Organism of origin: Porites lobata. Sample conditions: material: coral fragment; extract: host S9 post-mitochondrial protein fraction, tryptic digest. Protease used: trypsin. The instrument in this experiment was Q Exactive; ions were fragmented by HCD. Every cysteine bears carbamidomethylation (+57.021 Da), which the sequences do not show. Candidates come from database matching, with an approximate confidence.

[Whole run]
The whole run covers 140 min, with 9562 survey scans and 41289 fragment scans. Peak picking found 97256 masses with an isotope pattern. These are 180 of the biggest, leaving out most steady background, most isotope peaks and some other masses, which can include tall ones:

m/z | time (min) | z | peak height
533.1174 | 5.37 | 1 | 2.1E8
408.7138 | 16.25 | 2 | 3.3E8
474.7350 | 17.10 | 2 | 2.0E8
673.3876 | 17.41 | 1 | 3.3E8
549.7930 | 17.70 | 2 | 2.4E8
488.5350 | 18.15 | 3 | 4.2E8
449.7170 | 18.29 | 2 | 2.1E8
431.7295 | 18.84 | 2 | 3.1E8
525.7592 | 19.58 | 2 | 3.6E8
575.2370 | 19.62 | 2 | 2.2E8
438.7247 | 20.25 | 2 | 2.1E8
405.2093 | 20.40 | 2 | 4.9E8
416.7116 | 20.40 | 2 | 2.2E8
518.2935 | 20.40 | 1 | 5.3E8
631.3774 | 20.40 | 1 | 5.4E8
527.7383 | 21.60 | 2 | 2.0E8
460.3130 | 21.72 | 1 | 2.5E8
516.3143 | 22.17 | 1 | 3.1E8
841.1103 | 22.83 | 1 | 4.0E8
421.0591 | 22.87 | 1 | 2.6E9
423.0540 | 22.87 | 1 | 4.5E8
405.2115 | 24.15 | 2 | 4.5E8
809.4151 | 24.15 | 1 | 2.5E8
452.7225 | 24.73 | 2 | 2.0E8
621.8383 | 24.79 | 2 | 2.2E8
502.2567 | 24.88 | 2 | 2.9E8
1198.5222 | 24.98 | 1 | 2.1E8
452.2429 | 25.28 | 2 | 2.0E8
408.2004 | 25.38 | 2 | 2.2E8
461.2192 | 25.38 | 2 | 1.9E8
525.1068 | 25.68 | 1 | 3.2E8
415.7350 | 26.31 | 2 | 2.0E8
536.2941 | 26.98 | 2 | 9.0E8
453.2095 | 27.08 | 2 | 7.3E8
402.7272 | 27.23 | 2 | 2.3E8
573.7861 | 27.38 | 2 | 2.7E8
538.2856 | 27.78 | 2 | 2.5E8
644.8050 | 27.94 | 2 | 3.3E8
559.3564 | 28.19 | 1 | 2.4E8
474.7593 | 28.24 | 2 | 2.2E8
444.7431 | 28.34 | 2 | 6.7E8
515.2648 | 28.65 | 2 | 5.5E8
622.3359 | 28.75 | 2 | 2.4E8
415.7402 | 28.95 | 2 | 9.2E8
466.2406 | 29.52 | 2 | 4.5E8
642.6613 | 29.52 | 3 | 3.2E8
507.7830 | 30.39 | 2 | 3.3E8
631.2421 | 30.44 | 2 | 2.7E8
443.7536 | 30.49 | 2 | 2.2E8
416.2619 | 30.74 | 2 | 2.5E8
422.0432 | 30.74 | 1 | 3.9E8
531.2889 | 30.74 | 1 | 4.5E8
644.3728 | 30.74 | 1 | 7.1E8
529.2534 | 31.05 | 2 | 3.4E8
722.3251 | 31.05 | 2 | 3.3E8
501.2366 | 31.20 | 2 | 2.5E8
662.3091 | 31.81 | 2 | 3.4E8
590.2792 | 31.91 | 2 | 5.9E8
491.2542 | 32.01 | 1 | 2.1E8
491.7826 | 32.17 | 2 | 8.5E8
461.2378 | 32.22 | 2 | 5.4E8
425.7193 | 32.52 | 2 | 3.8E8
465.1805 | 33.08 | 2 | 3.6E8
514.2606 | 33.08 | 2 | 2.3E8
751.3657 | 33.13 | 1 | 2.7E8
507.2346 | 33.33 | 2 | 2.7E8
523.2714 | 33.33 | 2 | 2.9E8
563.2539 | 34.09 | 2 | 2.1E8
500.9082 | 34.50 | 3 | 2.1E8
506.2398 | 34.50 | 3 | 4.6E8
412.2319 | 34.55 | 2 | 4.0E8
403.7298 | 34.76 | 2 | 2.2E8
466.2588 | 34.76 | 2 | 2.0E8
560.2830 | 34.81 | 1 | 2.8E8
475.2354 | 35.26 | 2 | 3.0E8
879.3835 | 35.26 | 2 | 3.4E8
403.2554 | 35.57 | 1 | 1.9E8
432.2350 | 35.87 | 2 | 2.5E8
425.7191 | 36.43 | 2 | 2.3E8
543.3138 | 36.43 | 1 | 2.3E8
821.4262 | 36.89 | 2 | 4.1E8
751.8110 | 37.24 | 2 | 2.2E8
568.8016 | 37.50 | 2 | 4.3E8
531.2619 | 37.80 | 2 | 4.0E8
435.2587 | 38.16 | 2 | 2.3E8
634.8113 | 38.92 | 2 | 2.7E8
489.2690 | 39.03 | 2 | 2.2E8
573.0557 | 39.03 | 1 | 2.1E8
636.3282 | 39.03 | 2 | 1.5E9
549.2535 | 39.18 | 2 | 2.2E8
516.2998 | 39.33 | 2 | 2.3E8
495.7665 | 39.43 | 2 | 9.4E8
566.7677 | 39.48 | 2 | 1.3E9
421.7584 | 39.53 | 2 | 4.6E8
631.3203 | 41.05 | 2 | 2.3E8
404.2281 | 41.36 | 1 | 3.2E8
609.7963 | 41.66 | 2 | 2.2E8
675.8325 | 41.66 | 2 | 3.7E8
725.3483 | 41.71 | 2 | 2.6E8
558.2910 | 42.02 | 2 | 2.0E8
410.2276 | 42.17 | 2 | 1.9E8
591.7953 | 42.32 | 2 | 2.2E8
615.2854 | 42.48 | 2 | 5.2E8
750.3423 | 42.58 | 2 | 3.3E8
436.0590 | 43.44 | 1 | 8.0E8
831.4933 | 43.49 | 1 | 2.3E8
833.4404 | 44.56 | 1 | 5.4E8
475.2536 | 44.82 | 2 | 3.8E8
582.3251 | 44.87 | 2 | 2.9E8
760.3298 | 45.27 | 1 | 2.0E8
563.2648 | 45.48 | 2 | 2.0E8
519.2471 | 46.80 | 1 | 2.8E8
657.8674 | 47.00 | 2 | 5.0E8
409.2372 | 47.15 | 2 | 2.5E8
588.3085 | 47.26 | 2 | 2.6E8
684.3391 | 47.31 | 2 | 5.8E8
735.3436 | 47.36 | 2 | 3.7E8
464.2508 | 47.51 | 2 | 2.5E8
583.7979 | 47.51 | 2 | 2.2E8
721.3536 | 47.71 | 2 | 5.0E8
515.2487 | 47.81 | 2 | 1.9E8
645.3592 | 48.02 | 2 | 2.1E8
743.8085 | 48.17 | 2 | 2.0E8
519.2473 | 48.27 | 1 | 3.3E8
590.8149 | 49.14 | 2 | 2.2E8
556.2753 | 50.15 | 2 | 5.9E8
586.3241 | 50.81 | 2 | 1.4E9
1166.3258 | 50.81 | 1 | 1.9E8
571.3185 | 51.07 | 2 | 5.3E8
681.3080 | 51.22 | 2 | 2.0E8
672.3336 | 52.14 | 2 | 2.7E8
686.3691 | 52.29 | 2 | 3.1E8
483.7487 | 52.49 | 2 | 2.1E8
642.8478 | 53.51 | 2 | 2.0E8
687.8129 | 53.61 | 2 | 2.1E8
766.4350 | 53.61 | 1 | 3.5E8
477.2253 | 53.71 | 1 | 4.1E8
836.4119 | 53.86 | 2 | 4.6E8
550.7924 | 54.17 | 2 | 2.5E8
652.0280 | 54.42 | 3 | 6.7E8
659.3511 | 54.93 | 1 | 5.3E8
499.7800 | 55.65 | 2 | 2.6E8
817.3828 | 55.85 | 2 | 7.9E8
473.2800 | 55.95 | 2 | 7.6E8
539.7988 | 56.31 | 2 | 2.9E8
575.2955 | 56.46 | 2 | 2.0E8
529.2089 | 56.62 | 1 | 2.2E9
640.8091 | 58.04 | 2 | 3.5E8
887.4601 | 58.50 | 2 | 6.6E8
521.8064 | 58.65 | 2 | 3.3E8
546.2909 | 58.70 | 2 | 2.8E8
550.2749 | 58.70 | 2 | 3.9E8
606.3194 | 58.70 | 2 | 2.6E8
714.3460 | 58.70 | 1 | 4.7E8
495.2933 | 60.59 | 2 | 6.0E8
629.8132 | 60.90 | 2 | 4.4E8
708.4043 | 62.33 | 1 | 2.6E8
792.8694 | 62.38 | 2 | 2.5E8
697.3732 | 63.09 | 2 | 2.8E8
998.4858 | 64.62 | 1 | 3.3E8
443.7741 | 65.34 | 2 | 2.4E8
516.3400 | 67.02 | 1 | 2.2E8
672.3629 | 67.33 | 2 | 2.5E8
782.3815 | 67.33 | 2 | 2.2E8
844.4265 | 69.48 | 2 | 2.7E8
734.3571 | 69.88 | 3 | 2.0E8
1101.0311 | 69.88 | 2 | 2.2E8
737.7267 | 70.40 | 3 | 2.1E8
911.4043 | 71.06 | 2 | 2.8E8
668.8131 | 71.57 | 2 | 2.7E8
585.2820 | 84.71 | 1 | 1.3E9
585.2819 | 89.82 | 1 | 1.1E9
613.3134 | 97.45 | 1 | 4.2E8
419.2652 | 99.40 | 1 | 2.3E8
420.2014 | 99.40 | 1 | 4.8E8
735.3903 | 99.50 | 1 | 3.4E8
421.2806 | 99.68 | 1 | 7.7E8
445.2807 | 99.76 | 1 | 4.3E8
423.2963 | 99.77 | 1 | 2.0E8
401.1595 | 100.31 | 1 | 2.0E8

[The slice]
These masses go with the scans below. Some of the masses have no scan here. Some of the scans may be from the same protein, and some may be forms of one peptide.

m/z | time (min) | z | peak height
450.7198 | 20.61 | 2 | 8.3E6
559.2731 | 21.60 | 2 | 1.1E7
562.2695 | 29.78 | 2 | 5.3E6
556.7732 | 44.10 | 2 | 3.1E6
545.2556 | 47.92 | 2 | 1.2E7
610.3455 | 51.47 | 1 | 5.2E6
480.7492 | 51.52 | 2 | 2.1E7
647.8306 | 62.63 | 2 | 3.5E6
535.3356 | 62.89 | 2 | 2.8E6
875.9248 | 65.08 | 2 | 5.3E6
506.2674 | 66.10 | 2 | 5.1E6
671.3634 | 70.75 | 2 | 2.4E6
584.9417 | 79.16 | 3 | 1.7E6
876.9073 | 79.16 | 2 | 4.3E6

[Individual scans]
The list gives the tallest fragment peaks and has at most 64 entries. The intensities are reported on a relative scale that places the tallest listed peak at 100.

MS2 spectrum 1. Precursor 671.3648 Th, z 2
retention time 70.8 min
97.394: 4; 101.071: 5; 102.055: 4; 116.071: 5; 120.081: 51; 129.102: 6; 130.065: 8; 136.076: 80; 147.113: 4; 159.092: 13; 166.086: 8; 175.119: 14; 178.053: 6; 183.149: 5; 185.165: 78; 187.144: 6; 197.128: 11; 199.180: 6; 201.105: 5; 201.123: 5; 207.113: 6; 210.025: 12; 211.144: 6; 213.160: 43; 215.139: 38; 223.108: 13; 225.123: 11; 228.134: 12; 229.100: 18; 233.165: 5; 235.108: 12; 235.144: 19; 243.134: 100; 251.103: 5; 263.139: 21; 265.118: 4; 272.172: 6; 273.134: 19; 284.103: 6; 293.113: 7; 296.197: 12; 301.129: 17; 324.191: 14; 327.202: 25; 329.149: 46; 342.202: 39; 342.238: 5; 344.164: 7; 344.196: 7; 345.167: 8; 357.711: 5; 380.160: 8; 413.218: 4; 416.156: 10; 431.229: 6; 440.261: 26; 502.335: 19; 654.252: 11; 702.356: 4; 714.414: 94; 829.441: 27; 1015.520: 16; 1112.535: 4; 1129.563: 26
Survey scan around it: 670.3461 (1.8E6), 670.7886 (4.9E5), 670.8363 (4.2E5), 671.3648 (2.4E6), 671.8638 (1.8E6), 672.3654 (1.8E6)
Rank 1: VINWDPDTLIR, almost certain, 99%
Protein: Ras-related protein Rab (PLOB_00004249, A0ABN8QCC2)
Fragment matches:
y1: 175.119
y4: 502.335
y6: 714.414
y6²⁺: 357.711
y7: 829.441
y8: 1015.520
y9: 1129.563
b2: 213.160
b3: 327.202
y9-NH3: 1112.535
a2: 185.165
int. NWD: 416.156
immonium W: 159.092

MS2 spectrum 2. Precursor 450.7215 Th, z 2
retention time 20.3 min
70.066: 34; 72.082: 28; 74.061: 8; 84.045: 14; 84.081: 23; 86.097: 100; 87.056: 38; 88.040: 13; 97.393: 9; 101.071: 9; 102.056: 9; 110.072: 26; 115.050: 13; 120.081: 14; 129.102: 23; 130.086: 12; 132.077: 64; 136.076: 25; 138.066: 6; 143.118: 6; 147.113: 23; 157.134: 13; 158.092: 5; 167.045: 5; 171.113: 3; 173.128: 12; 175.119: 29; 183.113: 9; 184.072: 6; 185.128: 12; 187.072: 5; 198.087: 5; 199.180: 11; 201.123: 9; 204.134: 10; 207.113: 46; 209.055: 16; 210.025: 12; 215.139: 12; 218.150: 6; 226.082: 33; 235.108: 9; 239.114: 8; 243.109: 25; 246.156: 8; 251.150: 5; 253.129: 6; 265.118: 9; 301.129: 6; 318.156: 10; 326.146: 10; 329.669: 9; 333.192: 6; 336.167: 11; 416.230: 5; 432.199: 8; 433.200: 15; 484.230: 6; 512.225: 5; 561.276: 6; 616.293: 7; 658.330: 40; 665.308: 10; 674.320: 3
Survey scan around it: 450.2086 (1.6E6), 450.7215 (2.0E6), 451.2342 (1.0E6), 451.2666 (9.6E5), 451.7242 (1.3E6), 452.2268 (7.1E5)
Rank 1: NQPNNWK, highly likely, 95%
Protein: Uncharacterized protein (PLOB_00022044, A0ABN8NLG3)
Fragment matches:
y1: 147.113
y2: 333.192
y4: 561.276
y5: 658.330
y5²⁺: 329.669
b2: 243.109
y1-H2O: 129.102
y1-NH3: 130.086
b2-NH3: 226.082
a1: 87.056
int. PNN: 326.146
int. PNNW: 512.225
immonium P: 70.066
immonium Q-NH3: 84.045
immonium K-NH3: 84.081
immonium Q: 101.071

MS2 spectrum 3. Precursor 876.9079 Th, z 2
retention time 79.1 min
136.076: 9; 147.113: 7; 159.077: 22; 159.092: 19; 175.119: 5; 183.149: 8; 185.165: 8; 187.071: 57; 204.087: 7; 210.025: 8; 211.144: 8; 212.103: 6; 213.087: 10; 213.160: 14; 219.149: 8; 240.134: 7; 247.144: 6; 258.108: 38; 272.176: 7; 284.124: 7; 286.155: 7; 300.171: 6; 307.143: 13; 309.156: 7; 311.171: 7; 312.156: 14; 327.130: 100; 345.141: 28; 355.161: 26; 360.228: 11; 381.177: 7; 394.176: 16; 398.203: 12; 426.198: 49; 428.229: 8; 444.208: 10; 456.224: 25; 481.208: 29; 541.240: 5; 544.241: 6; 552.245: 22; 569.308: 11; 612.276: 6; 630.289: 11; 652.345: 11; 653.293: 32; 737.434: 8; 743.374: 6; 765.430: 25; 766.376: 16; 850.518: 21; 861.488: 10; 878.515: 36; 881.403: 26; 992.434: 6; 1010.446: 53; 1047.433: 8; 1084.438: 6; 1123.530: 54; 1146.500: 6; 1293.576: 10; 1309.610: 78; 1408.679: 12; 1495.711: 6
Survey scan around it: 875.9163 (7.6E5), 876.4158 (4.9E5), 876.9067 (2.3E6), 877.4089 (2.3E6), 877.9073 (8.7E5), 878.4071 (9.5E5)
Rank 1: DAASVWLEDITASSCK, almost certain, 99%
Protein: Uncharacterized protein (PLOB_00022044, A0ABN8NLG3)
Fragment matches:
y1: 147.113
y2: 307.143
y3: 394.176
y4: 481.208
y5: 552.245
y6: 653.293
y7: 766.376
y8: 881.403
y9: 1010.446
y10: 1123.530
y11: 1309.610
y12: 1408.679
y13: 1495.711
b2: 187.071
b3: 258.108
b4: 345.141
b5: 444.208
b6: 630.289
b7: 743.374
y9-H2O: 992.434
b4-H2O: 327.130
b5-H2O: 426.198
b6-H2O: 612.276
a2: 159.077
int. WL-CO: 272.176
int. VW: 286.155
int. WL: 300.171
int. WLED: 544.241
immonium W: 159.092

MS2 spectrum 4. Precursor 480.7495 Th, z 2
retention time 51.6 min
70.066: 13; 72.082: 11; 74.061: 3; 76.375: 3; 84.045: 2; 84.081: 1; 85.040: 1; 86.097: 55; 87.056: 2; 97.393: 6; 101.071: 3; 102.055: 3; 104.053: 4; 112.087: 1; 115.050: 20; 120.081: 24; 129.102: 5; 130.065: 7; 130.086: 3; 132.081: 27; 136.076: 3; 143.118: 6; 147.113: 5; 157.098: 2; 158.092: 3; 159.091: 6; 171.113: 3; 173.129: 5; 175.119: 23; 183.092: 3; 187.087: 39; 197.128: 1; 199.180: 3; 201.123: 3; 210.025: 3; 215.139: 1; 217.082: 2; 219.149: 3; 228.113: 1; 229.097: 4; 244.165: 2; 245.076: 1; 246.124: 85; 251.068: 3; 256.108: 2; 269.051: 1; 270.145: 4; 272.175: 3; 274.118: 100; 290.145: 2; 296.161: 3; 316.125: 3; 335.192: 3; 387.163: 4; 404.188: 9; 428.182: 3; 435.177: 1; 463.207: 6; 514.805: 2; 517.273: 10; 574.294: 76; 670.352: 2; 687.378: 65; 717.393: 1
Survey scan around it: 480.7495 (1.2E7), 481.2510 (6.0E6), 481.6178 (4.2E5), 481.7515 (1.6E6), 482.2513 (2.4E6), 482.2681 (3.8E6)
Rank 1: SWIGLNDR, almost certain, 99%
Protein: Uncharacterized protein (PLOB_00022044, A0ABN8NLG3)
Fragment matches:
y1: 175.119
y2: 290.145
y3: 404.188
y4: 517.273
y5: 574.294
y6: 687.378
b2: 274.118
y1-NH3: 158.092
y3-NH3: 387.163
y6-NH3: 670.352
b2-H2O: 256.108
a2: 246.124
int. IG-CO: 143.118
int. IG: 171.113
immonium L/I: 86.097
immonium N: 87.056
immonium R-NH3: 112.087
immonium W: 159.091

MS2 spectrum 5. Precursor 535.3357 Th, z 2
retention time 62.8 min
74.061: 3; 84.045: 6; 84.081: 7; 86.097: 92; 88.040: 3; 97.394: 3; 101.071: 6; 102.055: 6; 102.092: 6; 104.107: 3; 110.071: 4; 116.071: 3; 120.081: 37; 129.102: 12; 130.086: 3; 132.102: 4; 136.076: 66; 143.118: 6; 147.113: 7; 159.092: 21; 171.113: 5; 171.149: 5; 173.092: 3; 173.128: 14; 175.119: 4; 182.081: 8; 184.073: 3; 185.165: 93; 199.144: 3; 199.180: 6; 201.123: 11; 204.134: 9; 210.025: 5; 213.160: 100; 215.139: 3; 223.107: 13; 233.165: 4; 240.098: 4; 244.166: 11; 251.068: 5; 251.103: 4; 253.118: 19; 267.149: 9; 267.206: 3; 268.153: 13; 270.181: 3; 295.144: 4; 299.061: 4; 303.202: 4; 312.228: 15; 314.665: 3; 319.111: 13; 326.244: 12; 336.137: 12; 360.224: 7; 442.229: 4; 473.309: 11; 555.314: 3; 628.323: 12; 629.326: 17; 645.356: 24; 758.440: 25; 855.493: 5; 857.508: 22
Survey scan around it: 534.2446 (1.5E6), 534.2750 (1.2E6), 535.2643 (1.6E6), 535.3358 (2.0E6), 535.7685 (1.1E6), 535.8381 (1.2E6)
Rank 1: VLVIGDLGVGK, almost certain, 99%
Protein: Ras-related protein Rab (PLOB_00004249, A0ABN8QCC2)
Fragment matches:
y1: 147.113
y2: 204.134
y3: 303.202
y4: 360.224
y5: 473.309
y7: 645.356
y8: 758.440
y9: 857.508
b2: 213.160
b3: 312.228
y1-H2O: 129.102
y1-NH3: 130.086
y7-NH3²⁺: 314.665
a2: 185.165
int. IG-CO: 143.118
int. IG: 171.113
int. VIG: 270.181
int. LVI: 326.244
immonium K-NH3: 84.081
immonium L/I: 86.097
immonium D: 88.040

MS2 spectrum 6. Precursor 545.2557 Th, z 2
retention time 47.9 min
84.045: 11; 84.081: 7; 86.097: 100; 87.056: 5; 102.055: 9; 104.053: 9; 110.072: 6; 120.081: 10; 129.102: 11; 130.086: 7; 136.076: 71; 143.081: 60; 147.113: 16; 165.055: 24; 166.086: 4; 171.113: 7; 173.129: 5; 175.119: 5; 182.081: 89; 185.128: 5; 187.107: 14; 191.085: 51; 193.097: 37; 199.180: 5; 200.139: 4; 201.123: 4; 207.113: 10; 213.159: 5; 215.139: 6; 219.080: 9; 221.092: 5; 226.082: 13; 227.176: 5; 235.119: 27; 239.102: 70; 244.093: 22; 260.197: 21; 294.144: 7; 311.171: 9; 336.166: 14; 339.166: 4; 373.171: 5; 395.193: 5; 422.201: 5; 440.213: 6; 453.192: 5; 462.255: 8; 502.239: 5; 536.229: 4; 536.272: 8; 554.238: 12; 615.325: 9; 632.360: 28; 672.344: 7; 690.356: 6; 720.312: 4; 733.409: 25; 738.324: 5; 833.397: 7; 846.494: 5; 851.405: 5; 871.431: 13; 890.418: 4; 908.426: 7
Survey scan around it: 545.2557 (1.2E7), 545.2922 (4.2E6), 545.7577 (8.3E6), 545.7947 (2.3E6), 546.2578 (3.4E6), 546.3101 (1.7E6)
Rank 1: SMPHTPSLGY, almost certain, 99%
Protein: Uncharacterized protein (PLOB_00022044, A0ABN8NLG3)
Fragment matches:
y1: 182.081
y2: 239.102
y5: 536.272
y8: 871.431
b2: 219.080
b4: 453.192
b5: 554.238
b7: 738.324
b8: 851.405
b9: 908.426
y2-H2O: 221.092
b5-H2O: 536.229
b7-H2O: 720.312
b8-H2O: 833.397
b9-H2O: 890.418
a2: 191.085
int. LG: 171.113
int. SL-CO: 173.129
int. SL: 201.123
int. PH: 235.119
int. PHT: 336.166
immonium L/I: 86.097
immonium M: 104.053
immonium H: 110.072
immonium Y: 136.076

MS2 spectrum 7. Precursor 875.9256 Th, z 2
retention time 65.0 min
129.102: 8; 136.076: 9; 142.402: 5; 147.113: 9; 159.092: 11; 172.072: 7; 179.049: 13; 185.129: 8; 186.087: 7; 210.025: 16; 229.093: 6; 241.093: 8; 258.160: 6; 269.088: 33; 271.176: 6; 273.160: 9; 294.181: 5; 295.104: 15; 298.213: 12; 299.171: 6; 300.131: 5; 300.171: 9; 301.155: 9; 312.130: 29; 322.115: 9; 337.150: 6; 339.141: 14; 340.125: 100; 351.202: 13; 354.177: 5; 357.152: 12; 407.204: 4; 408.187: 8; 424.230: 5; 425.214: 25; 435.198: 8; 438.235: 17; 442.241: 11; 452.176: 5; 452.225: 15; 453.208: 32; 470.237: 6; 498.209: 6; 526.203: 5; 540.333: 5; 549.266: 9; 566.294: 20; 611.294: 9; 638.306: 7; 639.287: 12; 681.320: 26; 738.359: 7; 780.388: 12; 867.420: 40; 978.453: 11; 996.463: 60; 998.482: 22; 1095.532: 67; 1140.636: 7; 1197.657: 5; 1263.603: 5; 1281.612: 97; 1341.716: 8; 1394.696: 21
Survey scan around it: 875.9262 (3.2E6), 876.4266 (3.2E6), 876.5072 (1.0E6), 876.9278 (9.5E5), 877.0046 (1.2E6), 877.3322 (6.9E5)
Rank 1: GNGGAIWVESVDQSGFK, almost certain, 98%
Protein: a variant or close relative of Uncharacterized protein (PLOB_00022044, A0ABN8NLG3)
Fragment matches:
y1: 147.113
y2: 294.181
y3: 351.202
y4: 438.235
y5: 566.294
y6: 681.320
y7: 780.388
y8: 867.420
y9: 996.463
y10: 1095.532
y11: 1281.612
y12: 1394.696
b2: 172.072
b3: 229.093
b5: 357.152
b6: 470.237
y1-H2O: 129.102
y5-NH3: 549.266
y9-H2O: 978.453
y11-H2O: 1263.603
b4-NH3: 269.088
b5-H2O: 339.141
b5-NH3: 340.125
b6-H2O: 452.225
b6-NH3: 453.208
b7-H2O: 638.306
b7-NH3: 639.287
b8-NH3: 738.359
a6: 442.241
int. AI: 185.129
int. GGA: 186.087
int. GGAI: 299.171
int. NGGA: 300.131
int. IW: 300.171
immonium W: 159.092

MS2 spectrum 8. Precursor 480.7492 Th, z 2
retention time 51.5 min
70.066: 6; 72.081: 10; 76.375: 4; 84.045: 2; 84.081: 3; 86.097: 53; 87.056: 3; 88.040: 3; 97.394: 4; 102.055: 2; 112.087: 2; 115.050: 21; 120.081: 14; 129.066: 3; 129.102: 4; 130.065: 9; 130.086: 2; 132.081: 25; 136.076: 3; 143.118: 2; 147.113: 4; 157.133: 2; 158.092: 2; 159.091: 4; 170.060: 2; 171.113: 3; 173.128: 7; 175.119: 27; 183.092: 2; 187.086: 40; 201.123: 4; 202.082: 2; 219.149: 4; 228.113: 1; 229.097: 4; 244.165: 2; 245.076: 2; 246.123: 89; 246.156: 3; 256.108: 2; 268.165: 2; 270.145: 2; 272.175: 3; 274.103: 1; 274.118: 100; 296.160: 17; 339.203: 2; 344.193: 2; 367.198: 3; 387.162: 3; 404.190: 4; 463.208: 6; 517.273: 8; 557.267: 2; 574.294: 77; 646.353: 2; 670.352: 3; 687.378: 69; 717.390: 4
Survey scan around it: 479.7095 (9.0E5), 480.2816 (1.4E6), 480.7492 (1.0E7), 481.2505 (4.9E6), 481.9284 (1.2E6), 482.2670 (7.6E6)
Same precursor as scan 4 and at about the same time. The peaks in common include scan 4's b2, y1, y3, y4, y5 and y6.
Rank 1: SWIGLNDR, almost certain, 99%
Protein: Uncharacterized protein (PLOB_00022044, A0ABN8NLG3)
Fragment matches:
y1: 175.119
y3: 404.190
y4: 517.273
y5: 574.294
y6: 687.378
y6²⁺: 344.193
b2: 274.118
y1-NH3: 158.092
y3-NH3: 387.162
y5-NH3: 557.267
y6-NH3: 670.352
b2-H2O: 256.108
a2: 246.123
int. IG-CO: 143.118
int. IG: 171.113
immonium L/I: 86.097
immonium N: 87.056
immonium D: 88.040
immonium R-NH3: 112.087
immonium W: 159.091

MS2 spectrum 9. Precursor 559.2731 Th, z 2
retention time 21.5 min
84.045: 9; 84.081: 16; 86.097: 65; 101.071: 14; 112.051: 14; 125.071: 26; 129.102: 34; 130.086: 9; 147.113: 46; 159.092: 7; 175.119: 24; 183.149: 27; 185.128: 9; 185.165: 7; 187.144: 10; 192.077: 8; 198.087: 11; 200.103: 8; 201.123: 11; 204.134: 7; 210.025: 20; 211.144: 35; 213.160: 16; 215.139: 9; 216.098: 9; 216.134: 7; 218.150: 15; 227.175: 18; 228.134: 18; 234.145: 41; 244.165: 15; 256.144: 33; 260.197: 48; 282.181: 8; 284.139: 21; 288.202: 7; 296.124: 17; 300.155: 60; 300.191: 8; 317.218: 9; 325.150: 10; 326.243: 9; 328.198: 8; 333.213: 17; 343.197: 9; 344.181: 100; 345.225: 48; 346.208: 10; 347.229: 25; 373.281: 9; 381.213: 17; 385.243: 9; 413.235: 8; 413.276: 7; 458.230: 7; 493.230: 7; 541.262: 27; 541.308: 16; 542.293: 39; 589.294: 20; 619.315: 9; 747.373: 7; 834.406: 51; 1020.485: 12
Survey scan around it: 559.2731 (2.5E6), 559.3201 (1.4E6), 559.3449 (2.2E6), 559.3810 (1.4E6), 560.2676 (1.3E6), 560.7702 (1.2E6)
Rank 1: PWSQSQQTR, highly likely, 90%
Protein: Uncharacterized protein (PLOB_00025181, A0ABN8MRZ6)
Fragment matches:
y1: 175.119
y5: 619.315
y6: 747.373
y7: 834.406
y8: 1020.485
b2: 284.139
a2: 256.144
immonium Q-NH3: 84.045
immonium Q: 101.071
immonium W: 159.092

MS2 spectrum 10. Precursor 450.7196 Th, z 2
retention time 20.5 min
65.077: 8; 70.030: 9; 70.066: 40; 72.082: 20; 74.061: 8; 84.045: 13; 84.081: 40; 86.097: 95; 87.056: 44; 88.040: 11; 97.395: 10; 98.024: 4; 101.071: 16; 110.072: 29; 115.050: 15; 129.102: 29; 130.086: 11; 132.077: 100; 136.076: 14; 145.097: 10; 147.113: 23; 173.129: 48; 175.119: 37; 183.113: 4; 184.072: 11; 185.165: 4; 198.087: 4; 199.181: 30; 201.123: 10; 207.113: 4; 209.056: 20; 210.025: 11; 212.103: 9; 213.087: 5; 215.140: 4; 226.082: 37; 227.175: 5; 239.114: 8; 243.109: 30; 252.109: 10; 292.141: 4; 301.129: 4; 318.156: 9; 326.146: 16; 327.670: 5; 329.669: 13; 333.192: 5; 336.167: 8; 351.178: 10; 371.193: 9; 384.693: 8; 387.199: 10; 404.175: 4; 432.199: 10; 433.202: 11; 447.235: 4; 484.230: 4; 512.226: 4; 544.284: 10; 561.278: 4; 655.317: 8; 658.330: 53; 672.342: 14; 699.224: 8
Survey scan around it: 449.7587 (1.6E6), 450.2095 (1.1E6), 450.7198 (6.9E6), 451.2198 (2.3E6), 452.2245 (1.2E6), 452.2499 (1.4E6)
Same precursor as scan 2 and at about the same time. Recurring here: that scan's b2, y1, y2, y4, y5 and y5²⁺.
Rank 1: NQPNNWK, almost certain, 98%
Protein: Uncharacterized protein (PLOB_00022044, A0ABN8NLG3)
Fragment matches:
y1: 147.113
y2: 333.192
y3: 447.235
y4: 561.278
y5: 658.330
y5²⁺: 329.669
b2: 243.109
y1-H2O: 129.102
y1-NH3: 130.086
b2-NH3: 226.082
a1: 87.056
int. PNN: 326.146
int. PNNW: 512.226
immonium P: 70.066
immonium Q-NH3: 84.045
immonium K-NH3: 84.081
immonium Q: 101.071

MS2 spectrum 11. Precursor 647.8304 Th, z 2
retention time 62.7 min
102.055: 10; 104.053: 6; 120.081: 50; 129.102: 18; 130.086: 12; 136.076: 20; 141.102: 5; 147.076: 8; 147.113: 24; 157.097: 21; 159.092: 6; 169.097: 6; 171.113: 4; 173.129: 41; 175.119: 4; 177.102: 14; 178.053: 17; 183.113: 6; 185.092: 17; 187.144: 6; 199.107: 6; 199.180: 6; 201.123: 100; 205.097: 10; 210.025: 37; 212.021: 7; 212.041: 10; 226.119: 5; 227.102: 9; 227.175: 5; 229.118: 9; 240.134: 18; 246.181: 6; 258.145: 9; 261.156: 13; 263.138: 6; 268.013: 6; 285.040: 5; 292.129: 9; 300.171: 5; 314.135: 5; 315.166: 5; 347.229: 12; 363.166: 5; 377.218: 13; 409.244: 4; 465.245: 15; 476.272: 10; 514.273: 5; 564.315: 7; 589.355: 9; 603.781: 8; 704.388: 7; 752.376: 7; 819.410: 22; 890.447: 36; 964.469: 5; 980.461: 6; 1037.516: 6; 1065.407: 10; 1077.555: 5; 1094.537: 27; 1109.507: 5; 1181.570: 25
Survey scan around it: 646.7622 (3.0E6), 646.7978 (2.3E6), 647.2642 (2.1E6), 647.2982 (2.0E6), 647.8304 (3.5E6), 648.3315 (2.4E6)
Rank 1: ISGFADDIESLK, almost certain, 99%
Protein: Chimaerin (PLOB_00006213, A0ABN8QHD7)
Fragment matches:
y1: 147.113
y3: 347.229
y4: 476.272
y5: 589.355
y6: 704.388
y7: 819.410
y8: 890.447
y9: 1037.516
y10: 1094.537
y11: 1181.570
b2: 201.123
b3: 258.145
y1-H2O: 129.102
y1-NH3: 130.086
b2-H2O: 183.113
b3-H2O: 240.134
a2: 173.129
int. GF-CO: 177.102
int. GF: 205.097
int. DI: 229.118
int. SGF: 292.129
int. SGFA: 363.166
immonium E: 102.055
immonium F: 120.081

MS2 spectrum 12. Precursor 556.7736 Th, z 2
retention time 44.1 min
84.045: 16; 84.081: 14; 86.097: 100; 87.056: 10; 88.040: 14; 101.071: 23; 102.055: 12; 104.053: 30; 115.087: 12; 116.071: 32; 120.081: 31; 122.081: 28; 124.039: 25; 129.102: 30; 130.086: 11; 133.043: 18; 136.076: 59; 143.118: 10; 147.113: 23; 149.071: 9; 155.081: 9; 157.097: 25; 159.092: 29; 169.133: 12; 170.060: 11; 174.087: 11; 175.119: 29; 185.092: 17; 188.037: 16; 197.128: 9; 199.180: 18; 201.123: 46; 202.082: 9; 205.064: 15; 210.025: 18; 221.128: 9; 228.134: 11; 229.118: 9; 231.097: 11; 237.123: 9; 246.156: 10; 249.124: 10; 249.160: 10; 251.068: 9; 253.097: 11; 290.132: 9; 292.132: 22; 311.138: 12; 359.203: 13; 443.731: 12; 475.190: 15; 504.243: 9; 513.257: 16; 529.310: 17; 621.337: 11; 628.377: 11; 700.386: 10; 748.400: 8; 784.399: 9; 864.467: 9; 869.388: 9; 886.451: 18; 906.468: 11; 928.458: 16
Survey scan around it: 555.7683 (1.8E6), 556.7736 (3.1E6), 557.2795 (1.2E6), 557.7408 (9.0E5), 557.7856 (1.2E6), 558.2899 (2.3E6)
Rank 1: SPGSYTLTMR, almost certain, 99%
Protein: Chimaerin (PLOB_00006213, A0ABN8QHD7)
Fragment matches:
y1: 175.119
y5: 621.337
y6: 784.399
y8: 928.458
y9²⁺: 513.257
b2: 185.092
b4-H2O: 311.138
a2: 157.097
immonium L/I: 86.097
immonium M: 104.053
immonium Y: 136.076

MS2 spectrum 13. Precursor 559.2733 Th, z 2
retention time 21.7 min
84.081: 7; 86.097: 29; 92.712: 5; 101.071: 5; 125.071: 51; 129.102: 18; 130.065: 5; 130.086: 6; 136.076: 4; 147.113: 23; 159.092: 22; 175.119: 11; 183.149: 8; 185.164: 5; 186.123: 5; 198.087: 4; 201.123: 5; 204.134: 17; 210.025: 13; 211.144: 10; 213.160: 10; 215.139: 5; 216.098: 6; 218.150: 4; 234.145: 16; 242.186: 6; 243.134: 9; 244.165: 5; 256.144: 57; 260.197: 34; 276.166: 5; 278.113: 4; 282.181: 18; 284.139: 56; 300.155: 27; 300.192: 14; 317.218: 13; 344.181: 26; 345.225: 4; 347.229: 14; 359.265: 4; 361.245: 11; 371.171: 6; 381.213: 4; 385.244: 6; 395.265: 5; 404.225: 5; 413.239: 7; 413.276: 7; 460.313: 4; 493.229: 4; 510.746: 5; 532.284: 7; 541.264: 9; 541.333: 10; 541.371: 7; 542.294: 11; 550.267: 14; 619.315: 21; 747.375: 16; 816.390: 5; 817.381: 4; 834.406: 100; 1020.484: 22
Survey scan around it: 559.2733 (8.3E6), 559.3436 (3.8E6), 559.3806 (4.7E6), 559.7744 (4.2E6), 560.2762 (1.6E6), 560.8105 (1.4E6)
Same precursor as scan 9 and at about the same time. Recurring here: scan 9's b2, y1, y5, y6, y7 and y8.
Rank 1: PWSQSQQTR, almost certain, 99%
Protein: Uncharacterized protein (PLOB_00025181, A0ABN8MRZ6)
Fragment matches:
y1: 175.119
y2: 276.166
y3: 404.225
y4: 532.284
y5: 619.315
y6: 747.375
y7: 834.406
y8: 1020.484
y8²⁺: 510.746
b2: 284.139
b3: 371.171
y7-H2O: 816.390
y7-NH3: 817.381
a2: 256.144
parent-H2O²⁺: 550.267
int. SQ-H2O: 198.087
int. SQ: 216.098
immonium Q: 101.071
immonium W: 159.092

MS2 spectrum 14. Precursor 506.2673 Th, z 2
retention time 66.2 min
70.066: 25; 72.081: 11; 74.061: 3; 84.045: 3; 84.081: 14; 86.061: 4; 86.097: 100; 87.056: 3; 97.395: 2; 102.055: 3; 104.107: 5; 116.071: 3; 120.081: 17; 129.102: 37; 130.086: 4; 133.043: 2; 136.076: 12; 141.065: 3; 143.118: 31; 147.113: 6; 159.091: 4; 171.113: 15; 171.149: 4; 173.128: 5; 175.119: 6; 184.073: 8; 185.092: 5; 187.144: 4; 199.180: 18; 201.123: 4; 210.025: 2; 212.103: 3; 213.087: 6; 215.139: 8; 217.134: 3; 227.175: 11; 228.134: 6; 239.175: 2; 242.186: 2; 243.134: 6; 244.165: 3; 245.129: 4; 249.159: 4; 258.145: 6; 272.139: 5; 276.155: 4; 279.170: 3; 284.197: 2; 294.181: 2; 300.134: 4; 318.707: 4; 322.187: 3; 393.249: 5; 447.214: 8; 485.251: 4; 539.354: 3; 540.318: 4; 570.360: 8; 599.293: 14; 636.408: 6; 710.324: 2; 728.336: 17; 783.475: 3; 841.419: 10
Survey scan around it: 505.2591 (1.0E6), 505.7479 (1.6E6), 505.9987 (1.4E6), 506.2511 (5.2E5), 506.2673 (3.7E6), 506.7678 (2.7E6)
Rank 1: GLLENYFR, almost certain, 99%
Protein: Uncharacterized protein (PLOB_00025181, A0ABN8MRZ6)
Fragment matches:
y1: 175.119
y2: 322.187
y3: 485.251
y4: 599.293
y5: 728.336
y6: 841.419
b2: 171.113
b3: 284.197
y5-H2O: 710.324
a2: 143.118
int. LL-CO: 199.180
int. LE-CO: 215.139
int. LL: 227.175
int. LE: 243.134
immonium E-H2O: 84.045
immonium L/I: 86.097
immonium N: 87.056
immonium E: 102.055
immonium F: 120.081
immonium Y: 136.076

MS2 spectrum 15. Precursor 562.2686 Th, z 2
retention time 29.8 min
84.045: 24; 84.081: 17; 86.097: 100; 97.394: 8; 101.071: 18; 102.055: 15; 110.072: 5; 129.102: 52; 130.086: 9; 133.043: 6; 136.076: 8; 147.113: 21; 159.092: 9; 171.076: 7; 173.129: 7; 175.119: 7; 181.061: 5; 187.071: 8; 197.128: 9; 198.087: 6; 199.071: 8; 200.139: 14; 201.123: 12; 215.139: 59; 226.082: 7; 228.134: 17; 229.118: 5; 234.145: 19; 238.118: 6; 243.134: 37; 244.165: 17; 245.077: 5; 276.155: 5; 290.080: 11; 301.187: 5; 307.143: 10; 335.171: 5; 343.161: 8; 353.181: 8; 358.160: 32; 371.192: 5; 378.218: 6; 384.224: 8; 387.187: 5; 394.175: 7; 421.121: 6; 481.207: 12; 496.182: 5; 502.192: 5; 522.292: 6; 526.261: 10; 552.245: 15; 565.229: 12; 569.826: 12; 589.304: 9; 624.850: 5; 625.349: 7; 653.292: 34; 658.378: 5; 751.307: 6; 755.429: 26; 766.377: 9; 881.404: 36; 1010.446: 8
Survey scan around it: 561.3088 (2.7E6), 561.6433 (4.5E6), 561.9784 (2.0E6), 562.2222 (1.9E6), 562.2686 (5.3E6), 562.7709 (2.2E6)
Compared with scan 3, the neutral mass is about 629.28 Da lighter. The peaks in common include scan 3's y2, y3, y4, y5, y6, y7, y8 and y9.
Rank 1: LEDITASSCK, almost certain, 99%
Protein: Uncharacterized protein (PLOB_00022044, A0ABN8NLG3)
Fragment matches:
y1: 147.113
y2: 307.143
y3: 394.175
y4: 481.207
y5: 552.245
y6: 653.292
y7: 766.377
y8: 881.404
y9: 1010.446
b2: 243.134
b3: 358.160
y1-H2O: 129.102
y1-NH3: 130.086
a2: 215.139
int. DI-CO: 201.123
int. DI: 229.118
int. ED: 245.077
immonium E-H2O: 84.045
immonium K-NH3: 84.081
immonium L/I: 86.097
immonium E: 102.055
immonium C(cam): 133.043

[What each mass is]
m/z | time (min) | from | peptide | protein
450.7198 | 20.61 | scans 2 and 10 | NQPNNWK | Uncharacterized protein (A0ABN8NLG3)
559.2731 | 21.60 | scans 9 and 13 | PWSQSQQTR | Uncharacterized protein (A0ABN8MRZ6)
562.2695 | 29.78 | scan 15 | LEDITASSCK | Uncharacterized protein (A0ABN8NLG3)
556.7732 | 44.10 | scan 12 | SPGSYTLTMR | Chimaerin (A0ABN8QHD7)
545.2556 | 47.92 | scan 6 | SMPHTPSLGY | Uncharacterized protein (A0ABN8NLG3)
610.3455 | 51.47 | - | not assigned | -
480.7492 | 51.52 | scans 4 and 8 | SWIGLNDR | Uncharacterized protein (A0ABN8NLG3)
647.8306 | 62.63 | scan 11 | ISGFADDIESLK | Chimaerin (A0ABN8QHD7)
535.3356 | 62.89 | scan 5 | VLVIGDLGVGK | Ras-related protein Rab (A0ABN8QCC2)
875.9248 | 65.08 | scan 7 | GNGGAIWVESVDQSGFK | a variant or close relative of Uncharacterized protein (A0ABN8NLG3)
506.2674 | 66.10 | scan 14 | GLLENYFR | Uncharacterized protein (A0ABN8MRZ6)
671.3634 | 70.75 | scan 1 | VINWDPDTLIR | Ras-related protein Rab (A0ABN8QCC2)
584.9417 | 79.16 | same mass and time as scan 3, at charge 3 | DAASVWLEDITASSCK | Uncharacterized protein (A0ABN8NLG3)
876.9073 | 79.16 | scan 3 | DAASVWLEDITASSCK | Uncharacterized protein (A0ABN8NLG3)

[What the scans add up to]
- Scans 1 and 5: 2 peptides of Ras-related protein Rab (PLOB_00004249, A0ABN8QCC2). These scans cover residues 14-24 and 68-78 of its 200 residues.
- Scans 2, 3, 4, 6, 7, 8, 10 and 15: 6 peptides of Uncharacterized protein (PLOB_00022044, A0ABN8NLG3) or of its close relatives.
- Scans 9, 13 and 14: 2 peptides of Uncharacterized protein (PLOB_00025181, A0ABN8MRZ6). These scans cover residues 2-10 and 16-23 of its 147 residues.
- Scans 11 and 12: 2 peptides of Chimaerin (PLOB_00006213, A0ABN8QHD7). These scans cover residues 88-97 and 303-314 of its 457 residues.